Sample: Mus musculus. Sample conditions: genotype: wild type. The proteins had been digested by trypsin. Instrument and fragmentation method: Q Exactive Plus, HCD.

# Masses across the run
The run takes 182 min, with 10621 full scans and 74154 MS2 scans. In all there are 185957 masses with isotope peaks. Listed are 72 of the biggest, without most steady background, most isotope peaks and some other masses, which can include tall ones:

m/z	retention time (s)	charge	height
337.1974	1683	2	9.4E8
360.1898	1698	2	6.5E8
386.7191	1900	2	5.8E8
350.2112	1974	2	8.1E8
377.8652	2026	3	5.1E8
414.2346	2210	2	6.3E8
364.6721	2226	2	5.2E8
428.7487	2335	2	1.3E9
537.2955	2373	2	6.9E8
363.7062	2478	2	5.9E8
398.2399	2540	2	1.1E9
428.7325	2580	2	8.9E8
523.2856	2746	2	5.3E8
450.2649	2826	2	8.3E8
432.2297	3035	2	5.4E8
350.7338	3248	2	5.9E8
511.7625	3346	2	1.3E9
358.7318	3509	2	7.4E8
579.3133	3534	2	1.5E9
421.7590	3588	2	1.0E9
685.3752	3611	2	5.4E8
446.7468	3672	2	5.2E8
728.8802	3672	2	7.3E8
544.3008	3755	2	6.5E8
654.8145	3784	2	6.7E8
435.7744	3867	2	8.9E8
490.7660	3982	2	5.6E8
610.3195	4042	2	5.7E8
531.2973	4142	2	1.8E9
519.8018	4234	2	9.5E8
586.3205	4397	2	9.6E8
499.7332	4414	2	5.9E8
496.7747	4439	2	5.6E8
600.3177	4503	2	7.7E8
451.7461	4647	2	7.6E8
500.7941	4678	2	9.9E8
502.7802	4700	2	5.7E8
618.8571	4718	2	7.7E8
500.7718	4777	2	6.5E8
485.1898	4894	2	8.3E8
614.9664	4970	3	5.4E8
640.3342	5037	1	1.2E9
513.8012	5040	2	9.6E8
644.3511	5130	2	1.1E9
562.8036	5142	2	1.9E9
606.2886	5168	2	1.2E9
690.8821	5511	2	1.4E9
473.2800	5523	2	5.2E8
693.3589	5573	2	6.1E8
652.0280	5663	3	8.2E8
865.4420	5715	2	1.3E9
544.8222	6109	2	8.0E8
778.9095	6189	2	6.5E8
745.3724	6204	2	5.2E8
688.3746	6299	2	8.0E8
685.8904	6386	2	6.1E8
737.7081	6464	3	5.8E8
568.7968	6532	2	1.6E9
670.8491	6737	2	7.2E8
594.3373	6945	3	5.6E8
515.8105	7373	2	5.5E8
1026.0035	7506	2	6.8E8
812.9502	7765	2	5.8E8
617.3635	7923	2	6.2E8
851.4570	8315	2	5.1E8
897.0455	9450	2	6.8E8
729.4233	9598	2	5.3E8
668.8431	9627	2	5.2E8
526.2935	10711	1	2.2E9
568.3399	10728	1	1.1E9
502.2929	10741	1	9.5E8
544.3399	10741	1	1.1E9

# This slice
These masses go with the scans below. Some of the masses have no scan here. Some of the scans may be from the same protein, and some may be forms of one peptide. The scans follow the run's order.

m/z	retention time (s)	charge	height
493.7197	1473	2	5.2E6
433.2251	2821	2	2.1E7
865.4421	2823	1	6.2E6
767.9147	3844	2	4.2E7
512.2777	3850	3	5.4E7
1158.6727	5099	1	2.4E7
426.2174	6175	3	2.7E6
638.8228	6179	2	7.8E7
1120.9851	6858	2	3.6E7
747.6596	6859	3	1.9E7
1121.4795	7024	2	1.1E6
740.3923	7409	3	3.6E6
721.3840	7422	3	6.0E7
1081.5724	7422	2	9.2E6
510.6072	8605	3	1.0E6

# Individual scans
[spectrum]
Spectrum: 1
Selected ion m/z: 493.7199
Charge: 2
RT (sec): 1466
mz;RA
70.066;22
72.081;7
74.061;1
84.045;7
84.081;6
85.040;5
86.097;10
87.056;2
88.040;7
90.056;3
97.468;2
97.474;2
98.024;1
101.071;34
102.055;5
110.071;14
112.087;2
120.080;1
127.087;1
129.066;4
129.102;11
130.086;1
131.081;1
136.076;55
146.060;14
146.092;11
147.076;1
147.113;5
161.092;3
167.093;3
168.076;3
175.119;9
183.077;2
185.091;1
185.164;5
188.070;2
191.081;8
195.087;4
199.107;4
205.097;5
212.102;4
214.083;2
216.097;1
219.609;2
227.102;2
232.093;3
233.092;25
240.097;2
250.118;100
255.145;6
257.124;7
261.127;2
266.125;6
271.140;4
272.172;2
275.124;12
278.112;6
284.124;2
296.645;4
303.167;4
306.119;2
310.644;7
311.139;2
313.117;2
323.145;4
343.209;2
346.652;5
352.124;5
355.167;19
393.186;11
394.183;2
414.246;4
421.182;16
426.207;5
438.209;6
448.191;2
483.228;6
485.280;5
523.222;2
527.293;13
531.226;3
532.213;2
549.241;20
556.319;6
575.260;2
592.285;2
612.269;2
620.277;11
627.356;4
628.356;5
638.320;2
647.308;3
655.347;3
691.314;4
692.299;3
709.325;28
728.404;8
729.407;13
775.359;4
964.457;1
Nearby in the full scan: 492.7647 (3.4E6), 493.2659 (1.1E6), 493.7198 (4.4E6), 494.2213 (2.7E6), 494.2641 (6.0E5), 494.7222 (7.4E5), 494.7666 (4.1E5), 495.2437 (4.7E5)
Ions assigned:
- imm P, 70.066
- imm E-H2O, 84.045
- a(1), 87.056
- y(1), 90.056
- imm Q, 101.071
- imm E, 102.055
- imm H, 110.071
- imm Y, 136.076
- y(2), 161.092
- y(4)-NH3 2+, 205.097
- a(2), 250.118
- y(3)-H2O, 271.140
- b(2), 278.112
- int. PEG, 284.124
- int. GHQ, 323.145
- y(7)-NH3 2+, 346.652
- y(7) 2+, 355.167
- int. GHQA, 394.183
- int. PEGH, 421.182
- y(4), 426.207
- y(5), 483.228
- int. PEGHQ, 549.241
- y(6), 612.269
- int. PEGHQA, 620.277
- y(7)-H2O, 691.314
- y(7)-NH3, 692.299
- y(7), 709.325
Likeliest peptide: NYPEGHQAA [very high]

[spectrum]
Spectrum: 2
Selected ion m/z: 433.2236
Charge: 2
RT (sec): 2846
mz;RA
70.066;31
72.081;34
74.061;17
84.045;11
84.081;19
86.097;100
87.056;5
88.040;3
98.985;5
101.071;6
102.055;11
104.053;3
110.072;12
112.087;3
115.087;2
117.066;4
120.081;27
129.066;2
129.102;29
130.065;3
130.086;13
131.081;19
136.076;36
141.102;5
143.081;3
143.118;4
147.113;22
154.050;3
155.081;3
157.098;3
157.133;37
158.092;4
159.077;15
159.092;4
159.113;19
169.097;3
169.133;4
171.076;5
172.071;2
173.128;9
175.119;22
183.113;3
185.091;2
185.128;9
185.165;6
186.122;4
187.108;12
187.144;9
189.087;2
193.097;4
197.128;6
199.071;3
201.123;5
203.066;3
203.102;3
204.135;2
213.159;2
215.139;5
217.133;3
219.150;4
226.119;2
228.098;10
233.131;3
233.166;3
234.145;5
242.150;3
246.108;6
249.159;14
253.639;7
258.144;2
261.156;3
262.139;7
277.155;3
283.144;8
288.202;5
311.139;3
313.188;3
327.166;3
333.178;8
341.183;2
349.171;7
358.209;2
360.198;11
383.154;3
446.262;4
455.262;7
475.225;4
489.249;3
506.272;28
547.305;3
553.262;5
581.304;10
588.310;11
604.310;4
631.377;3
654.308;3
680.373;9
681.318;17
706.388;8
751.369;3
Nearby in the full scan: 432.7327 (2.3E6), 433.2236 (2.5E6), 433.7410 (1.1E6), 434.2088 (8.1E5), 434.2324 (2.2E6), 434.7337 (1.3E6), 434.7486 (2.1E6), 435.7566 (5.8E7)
Ions assigned:
- imm E-H2O, 84.045
- imm K-NH3, 84.081
- imm L/I, 86.097
- imm N, 87.056
- a(1), 101.071
- imm E, 102.055
- y(1)-H2O, 129.102
- y(1)-NH3, 130.086
- imm Y, 136.076
- y(1), 147.113
- b(2), 242.150
- y(2), 261.156
- b(3), 313.188
- y(4), 553.262
Likeliest peptide: QIAEYNK [high]

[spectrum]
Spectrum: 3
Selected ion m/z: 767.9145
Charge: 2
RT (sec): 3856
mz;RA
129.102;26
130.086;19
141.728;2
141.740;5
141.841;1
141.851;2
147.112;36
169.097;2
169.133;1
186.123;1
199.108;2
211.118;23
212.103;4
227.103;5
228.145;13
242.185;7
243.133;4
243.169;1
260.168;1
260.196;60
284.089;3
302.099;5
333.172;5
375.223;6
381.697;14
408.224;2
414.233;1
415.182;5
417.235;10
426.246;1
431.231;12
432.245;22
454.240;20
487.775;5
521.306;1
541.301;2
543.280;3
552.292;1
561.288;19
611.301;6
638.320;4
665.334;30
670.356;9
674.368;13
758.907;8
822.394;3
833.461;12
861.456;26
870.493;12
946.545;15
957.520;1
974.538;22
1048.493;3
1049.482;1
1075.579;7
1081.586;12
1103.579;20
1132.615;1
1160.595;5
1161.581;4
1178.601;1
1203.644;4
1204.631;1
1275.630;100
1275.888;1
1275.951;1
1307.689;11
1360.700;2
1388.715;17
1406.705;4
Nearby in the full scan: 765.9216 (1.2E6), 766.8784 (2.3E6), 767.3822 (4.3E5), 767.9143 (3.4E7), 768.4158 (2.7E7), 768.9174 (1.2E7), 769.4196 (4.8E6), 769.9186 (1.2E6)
Ions assigned:
- y(1)-H2O, 129.102
- y(1)-NH3, 130.086
- y(1), 147.112
- int. PE-CO, 199.108
- b(2)-NH3, 211.118
- int. PN, 212.103
- int. PE, 227.103
- b(2), 228.145
- y(2)-H2O, 242.185
- int. IE, 243.133
- y(2)-NH3, 243.169
- y(2), 260.196
- int. EGD-H2O, 284.089
- int. EGD, 302.099
- y(3), 375.223
- b(7) 2+, 381.697
- int. PNPV, 408.224
- y(4)-H2O, 414.233
- int. IEGD, 415.182
- a(4), 426.246
- b(8) 2+, 431.231
- y(4), 432.245
- b(4), 454.240
- b(9) 2+, 487.775
- int. PNPVI, 521.306
- y(10) 2+, 541.301
- y(5)-H2O, 543.280
- b(10) 2+, 552.292
- y(5), 561.288
- int. PVIEGD, 611.301
- b(12) 2+, 638.320
- b(6), 665.334
- y(6), 674.368
- precursor-H2O 2+, 758.907
- a(8), 833.461
- b(8), 861.456
- y(8), 870.493
- a(9), 946.545
- b(9)-NH3, 957.520
- b(9), 974.538
- y(10), 1081.586
- b(10), 1103.579
- a(11), 1132.615
- b(11), 1160.595
- b(12), 1275.630
- y(12), 1307.689
- b(13), 1388.715
Likeliest peptide: ARPEPNPVIEGDLK [very high]

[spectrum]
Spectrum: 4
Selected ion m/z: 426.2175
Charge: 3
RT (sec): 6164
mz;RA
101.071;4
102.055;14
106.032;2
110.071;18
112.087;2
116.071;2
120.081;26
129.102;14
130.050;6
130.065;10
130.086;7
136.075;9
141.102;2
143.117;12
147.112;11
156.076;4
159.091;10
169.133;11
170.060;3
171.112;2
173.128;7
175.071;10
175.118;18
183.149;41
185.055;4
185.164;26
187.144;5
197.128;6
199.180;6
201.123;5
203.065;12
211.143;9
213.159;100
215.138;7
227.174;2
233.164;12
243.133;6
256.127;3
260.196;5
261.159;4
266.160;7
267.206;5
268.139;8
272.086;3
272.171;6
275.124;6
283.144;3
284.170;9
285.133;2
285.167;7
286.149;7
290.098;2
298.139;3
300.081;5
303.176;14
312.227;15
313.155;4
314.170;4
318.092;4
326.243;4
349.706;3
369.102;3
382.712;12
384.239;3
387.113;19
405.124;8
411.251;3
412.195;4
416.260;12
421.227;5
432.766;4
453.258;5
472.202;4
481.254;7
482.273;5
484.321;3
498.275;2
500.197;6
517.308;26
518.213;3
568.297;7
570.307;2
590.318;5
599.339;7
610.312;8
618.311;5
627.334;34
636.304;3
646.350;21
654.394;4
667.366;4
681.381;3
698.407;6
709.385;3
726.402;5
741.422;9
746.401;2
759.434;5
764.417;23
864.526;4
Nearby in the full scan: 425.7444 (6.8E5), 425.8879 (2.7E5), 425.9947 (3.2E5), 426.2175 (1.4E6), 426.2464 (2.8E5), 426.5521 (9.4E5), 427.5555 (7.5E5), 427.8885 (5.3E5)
Ions assigned:
- imm Q, 101.071
- imm E, 102.055
- imm R-NH3, 112.087
- a(2), 175.071
- y(1), 175.118
- b(2)-H2O, 185.055
- b(2), 203.065
- y(2)-H2O, 285.167
- y(2)-NH3, 286.149
- a(3), 290.098
- b(3)-H2O, 300.081
- y(2), 303.176
- b(3), 318.092
- b(4)-H2O, 387.113
- b(4), 405.124
- y(3), 416.260
- b(5)-H2O, 500.197
- y(4), 517.308
- b(5), 518.213
- y(5), 646.350
- y(6)-H2O, 741.422
- y(6), 759.434
Likeliest peptide: DSDSILETLQR [very high]

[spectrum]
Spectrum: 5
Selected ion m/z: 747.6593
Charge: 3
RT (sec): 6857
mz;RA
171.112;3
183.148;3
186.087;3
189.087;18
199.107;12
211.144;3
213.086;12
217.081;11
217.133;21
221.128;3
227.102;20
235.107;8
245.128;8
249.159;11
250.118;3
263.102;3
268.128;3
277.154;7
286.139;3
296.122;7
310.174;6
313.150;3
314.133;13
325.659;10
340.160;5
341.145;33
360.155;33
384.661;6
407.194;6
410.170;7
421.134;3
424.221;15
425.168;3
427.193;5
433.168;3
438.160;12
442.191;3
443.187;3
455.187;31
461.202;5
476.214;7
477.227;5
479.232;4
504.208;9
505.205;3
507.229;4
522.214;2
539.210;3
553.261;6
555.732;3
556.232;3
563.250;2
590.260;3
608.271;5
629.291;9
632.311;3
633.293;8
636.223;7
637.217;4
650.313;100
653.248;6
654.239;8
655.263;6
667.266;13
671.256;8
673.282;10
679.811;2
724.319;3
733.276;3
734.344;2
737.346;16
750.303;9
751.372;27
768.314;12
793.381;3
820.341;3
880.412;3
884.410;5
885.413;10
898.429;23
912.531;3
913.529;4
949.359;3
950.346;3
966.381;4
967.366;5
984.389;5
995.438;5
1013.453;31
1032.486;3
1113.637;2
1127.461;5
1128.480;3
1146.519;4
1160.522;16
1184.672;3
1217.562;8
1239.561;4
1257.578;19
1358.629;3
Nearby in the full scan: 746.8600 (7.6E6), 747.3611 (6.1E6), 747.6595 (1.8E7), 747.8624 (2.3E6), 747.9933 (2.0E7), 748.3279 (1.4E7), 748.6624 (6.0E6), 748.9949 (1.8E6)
Ions assigned:
- int. TP-CO, 171.112
- a(2), 189.087
- int. TP, 199.107
- int. PD, 213.086
- b(2), 217.081
- int. PF-CO, 217.133
- int. PE, 227.102
- int. FD-CO, 235.107
- int. PF, 245.128
- int. FD, 263.102
- y(4)-H2O 2+, 268.128
- a(3), 286.139
- b(3)-H2O, 296.122
- y(2), 310.174
- b(3), 314.133
- y(5) 2+, 325.659
- int. PEN, 341.145
- int. PFD, 360.155
- y(3)-NH3, 407.194
- int. FDF, 410.170
- y(3), 424.221
- b(4)-H2O, 425.168
- int. TPEN, 442.191
- int. PENN, 455.187
- int. DTPF, 461.202
- int. PENY, 504.208
- y(8) 2+, 507.229
- b(5)-H2O, 539.210
- y(4), 553.261
- int. PFDFT, 608.271
- y(10) 2+, 629.291
- y(5)-H2O, 632.311
- y(5)-NH3, 633.293
- y(5), 650.313
- b(6)-H2O, 653.248
- b(6)-NH3, 654.239
- int. PENNPD, 667.266
- b(6), 671.256
- int. PDTPFD, 673.282
- y(11) 2+, 679.811
- b(7)-H2O, 750.303
- b(7), 768.314
- y(7)-H2O, 880.412
- y(7), 898.429
- b(9)-H2O, 966.381
- b(9)-NH3, 967.366
- b(9), 984.389
- y(8)-H2O, 995.438
- y(8), 1013.453
- y(9), 1160.522
- y(10)-H2O, 1239.561
- y(10), 1257.578
- y(11), 1358.629
Likeliest peptide: DTPENNPDTPFDFTPENYK [very high]

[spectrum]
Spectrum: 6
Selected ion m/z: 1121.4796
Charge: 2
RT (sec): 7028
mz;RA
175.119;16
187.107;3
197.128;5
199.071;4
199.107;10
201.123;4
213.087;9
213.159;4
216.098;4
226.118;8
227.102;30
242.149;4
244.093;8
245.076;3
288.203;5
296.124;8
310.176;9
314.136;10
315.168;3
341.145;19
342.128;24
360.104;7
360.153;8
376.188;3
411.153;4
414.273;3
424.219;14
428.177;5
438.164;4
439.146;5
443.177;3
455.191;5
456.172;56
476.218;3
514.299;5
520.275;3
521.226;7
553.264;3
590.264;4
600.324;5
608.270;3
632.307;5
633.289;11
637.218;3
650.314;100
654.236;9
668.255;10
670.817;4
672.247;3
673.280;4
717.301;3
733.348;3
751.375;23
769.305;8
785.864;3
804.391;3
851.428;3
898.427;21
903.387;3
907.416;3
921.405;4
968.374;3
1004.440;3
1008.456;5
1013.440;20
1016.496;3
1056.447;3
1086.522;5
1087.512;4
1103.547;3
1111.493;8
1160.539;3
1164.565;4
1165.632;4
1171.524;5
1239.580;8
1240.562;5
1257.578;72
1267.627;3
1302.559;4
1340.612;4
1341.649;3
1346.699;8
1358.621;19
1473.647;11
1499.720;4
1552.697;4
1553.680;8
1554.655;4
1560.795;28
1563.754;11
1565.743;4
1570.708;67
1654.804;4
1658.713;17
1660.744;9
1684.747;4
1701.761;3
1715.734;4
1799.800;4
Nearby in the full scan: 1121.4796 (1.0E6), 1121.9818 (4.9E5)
Against scan 5, this peptide measures about 0.99 Da heavier. Recurring here: that scan's y(3), y(4), y(5), y(7), y(8), y(9), y(10) and y(11). Moved by the same mass: that scan's b(6) to 672.247, b(7) to 769.305.
Ions assigned:
- b(2)-H2O, 199.071
- int. TP, 199.107
- int. PD, 213.087
- int. EN-CO, 216.098
- int. PE, 227.102
- int. EN, 244.093
- int. EN[Deamidated], 245.076
- b(3)-H2O, 296.124
- y(2), 310.176
- b(3), 314.136
- int. PEN, 341.145
- int. PEN[Deamidated], 342.128
- int. PFD, 360.153
- y(3), 424.219
- int. NPDT, 428.177
- b(4), 443.177
- int. PEN[Deamidated]N, 456.172
- y(4), 553.264
- int. PFDFT, 608.270
- y(5)-H2O, 632.307
- y(5)-NH3, 633.289
- y(5), 650.314
- b(6)-H2O, 654.236
- int. PEN[Deamidated]NPD, 668.255
- y(11)-H2O 2+, 670.817
- b(6), 672.247
- int. PDTPFD, 673.280
- y(6)-H2O, 733.348
- y(6), 751.375
- b(7), 769.305
- y(13) 2+, 785.864
- y(7), 898.427
- y(17)-H2O 2+, 1004.440
- y(8), 1013.440
- y(9), 1160.539
- y(10)-H2O, 1239.580
- y(10)-NH3, 1240.562
- y(10), 1257.578
- y(11)-H2O, 1340.612
- y(11), 1358.621
- y(12), 1473.647
- y(13)-H2O, 1552.697
- y(13)-NH3, 1553.680
- y(13), 1570.708
- y(14), 1684.747
- y(15), 1799.800
Likeliest peptide: DTPEN[Deamidated]NPDTPFDFTPENYK [high]; alternatively DTPENN[Deamidated]PDTPFDFTPENYK [very low]
The site of the modification is ambiguous.

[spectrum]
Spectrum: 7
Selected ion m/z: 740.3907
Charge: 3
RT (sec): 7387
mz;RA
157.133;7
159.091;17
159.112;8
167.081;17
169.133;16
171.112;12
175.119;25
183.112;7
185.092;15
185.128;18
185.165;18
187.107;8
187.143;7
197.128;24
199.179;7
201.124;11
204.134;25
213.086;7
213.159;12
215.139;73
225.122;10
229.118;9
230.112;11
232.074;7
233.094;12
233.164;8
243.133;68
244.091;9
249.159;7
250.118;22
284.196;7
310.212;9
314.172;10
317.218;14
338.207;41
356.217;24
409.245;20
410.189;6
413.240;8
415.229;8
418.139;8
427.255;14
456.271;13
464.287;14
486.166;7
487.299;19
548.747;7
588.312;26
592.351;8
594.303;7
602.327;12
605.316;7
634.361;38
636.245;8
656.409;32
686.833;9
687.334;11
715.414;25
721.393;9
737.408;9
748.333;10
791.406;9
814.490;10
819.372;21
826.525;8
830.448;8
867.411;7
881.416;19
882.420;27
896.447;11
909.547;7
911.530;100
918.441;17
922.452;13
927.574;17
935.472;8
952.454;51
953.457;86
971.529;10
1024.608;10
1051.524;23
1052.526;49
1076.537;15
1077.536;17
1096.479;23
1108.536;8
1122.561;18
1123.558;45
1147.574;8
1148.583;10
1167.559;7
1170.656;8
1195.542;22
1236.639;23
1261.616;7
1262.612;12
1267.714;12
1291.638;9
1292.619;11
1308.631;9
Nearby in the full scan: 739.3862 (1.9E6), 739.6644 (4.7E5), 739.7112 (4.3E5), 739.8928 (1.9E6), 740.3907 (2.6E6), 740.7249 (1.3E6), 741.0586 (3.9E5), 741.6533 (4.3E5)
Ions assigned:
- y(1), 175.119
- a(2), 250.118
- y(8) 2+, 456.271
- y(4), 487.299
- b(10) 2+, 548.747
- y(5), 602.327
- y(6), 715.414
- y(7), 814.490
- y(8), 911.530
- y(18) 2+, 971.529
- y(9), 1024.608
- b(10), 1096.479
- a(11), 1167.559
- b(11), 1195.542
- b(12), 1308.631
Likeliest peptide: NYPEGH[Carbamidomethyl]QAAAVLPVLDLAQR [very low]; alternatively [Carbamidomethyl]-NYPEGHQAAAVLPVLDLAQR [very low]
The site of the modification is ambiguous.

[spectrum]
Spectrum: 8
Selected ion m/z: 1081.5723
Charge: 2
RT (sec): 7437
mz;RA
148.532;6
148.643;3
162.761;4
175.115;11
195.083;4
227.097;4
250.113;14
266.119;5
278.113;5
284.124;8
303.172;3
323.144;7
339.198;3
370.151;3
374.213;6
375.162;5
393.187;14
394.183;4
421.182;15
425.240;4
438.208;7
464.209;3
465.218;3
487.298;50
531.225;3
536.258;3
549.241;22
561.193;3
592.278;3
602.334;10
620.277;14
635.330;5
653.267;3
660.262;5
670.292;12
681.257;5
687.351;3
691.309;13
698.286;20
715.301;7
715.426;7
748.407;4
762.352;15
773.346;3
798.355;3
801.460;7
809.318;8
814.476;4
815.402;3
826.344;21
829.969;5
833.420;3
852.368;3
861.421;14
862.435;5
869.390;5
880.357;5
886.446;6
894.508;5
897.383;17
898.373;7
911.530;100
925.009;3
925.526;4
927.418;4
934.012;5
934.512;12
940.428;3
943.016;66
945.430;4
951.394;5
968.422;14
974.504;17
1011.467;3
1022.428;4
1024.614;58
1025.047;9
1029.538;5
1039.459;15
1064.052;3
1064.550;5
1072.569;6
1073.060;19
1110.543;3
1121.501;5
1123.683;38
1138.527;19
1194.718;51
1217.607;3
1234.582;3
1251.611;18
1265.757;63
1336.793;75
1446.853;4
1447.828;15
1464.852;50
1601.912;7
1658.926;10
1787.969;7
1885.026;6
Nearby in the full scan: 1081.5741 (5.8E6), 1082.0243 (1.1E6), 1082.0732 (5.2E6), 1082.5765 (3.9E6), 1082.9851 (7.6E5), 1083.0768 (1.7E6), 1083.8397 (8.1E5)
Relative to scan 1, this peptide measures about 1175.70 Da heavier. Shared peaks include that scan's b(2). Moved by the same mass: scan 1's y(1) to 1265.757 (y(12) here), y(2) to 1336.793 (y(13) here), y(4) to 1601.912 (y(15) here), y(5) to 1658.926 (y(16) here), y(6) to 1787.969 (y(17) here).
Ions assigned:
- b(2), 278.113
- int. PEG, 284.124
- int. GHQ, 323.144
- y(3), 374.213
- b(3), 375.162
- int. GHQA, 394.183
- int. PEGH, 421.182
- int. PVLD, 425.240
- y(4), 487.298
- int. PEGHQ, 549.241
- int. PEGHQA, 620.277
- a(6), 670.292
- b(6)-NH3, 681.257
- b(6), 698.286
- a(7), 798.355
- y(15) 2+, 801.460
- b(7)-NH3, 809.318
- y(7), 814.476
- b(7), 826.344
- y(16) 2+, 829.969
- a(8), 869.390
- b(8)-NH3, 880.357
- b(17)-NH3 2+, 886.446
- b(8), 897.383
- y(8), 911.530
- y(18)-H2O 2+, 934.012
- y(18)-NH3 2+, 934.512
- a(9), 940.428
- y(18) 2+, 943.016
- b(9)-NH3, 951.394
- b(9), 968.422
- a(10), 1011.467
- b(10)-NH3, 1022.428
- y(9), 1024.614
- b(10), 1039.459
- precursor-H2O 2+, 1072.569
- precursor-NH3 2+, 1073.060
- b(11)-NH3, 1121.501
- y(10), 1123.683
- b(11), 1138.527
- y(11), 1194.718
- b(12)-NH3, 1234.582
- b(12), 1251.611
- y(12), 1265.757
- y(13), 1336.793
- y(14)-H2O, 1446.853
- y(14)-NH3, 1447.828
- y(14), 1464.852
- y(15), 1601.912
- y(16), 1658.926
- y(17), 1787.969
- y(18), 1885.026
Likeliest peptide: NYPEGHQAAAVLPVLDLAQR [very high]

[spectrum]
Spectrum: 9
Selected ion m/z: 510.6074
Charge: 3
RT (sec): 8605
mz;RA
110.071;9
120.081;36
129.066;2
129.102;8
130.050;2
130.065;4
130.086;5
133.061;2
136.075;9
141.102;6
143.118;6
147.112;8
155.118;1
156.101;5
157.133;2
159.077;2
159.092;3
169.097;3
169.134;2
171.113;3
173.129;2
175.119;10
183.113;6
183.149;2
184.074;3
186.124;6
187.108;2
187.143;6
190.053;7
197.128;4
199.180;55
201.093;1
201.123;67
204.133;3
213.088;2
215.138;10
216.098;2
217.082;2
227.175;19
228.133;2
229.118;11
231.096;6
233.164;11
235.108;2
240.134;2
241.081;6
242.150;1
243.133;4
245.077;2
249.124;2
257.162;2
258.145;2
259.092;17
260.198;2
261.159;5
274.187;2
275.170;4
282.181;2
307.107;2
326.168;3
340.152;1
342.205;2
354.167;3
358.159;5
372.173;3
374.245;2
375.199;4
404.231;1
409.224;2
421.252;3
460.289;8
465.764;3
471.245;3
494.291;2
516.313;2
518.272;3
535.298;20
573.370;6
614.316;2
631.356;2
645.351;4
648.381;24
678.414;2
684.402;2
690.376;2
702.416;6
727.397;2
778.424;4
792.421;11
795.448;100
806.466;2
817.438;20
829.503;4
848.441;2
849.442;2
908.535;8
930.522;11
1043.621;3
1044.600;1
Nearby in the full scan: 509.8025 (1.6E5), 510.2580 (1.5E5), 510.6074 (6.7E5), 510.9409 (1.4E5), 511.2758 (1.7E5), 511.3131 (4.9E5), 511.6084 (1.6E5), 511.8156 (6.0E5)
Ions assigned:
- y(1)-H2O, 129.102
- y(1)-NH3, 130.086
- y(1), 147.112
- y(2)-H2O, 186.124
- y(2)-NH3, 187.108
- a(2), 201.123
- y(2), 204.133
- b(2), 229.118
- y(3)-H2O, 257.162
- y(3)-NH3, 258.145
- y(3), 275.170
- b(3)-H2O, 340.152
- int. IEE-H2O, 354.167
- b(3), 358.159
- int. IEE, 372.173
- y(7) 2+, 409.224
- y(4), 460.289
- y(8) 2+, 465.764
- int. EIID, 471.245
- y(5), 573.370
- y(6)-H2O, 684.402
- y(6), 702.416
- y(7), 817.438
- y(8), 930.522
Likeliest peptide: DIEEIIDELK[Carbamidomethyl]AGK [high]

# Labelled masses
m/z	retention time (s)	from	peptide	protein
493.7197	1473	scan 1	NYPEGHQAA	Ndufv2
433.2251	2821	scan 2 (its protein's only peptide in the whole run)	QIAEYNK	Ift74 (rests on one peptide)
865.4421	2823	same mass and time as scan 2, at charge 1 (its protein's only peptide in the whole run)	QIAEYNK	Ift74 (rests on one peptide)
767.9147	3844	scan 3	ARPEPNPVIEGDLK	Ndufa8
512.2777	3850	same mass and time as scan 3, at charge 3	ARPEPNPVIEGDLK	Ndufa8
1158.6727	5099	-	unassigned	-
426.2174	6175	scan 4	DSDSILETLQR	Ndufv2
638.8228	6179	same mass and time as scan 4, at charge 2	DSDSILETLQR	Ndufv2
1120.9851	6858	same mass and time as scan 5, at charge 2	DTPENNPDTPFDFTPENYK	Ndufv2
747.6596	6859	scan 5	DTPENNPDTPFDFTPENYK	Ndufv2
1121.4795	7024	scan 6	DTPEN[Deamidated]NPDTPFDFTPENYK (site uncertain)	Ndufv2
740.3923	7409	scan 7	NYPEGH[Carbamidomethyl]QAAAVLPVLDLAQR (only a guess)	Ndufv2, if the peptide is right
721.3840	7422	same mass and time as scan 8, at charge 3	NYPEGHQAAAVLPVLDLAQR	Ndufv2
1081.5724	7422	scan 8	NYPEGHQAAAVLPVLDLAQR	Ndufv2
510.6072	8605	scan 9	DIEEIIDELK[Carbamidomethyl]AGK	Ndufv2

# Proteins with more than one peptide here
- Scans 1, 4, 5, 6, 8 and 9: 5 peptides of NADH dehydrogenase [ubiquinone] flavoprotein 2, mitochondrial (Ndufv2, Q9D6J6). These scans cover residues 42-60, 68-87, 143-153 and 199-211 of its 248 residues. Scan 7 may belong here too.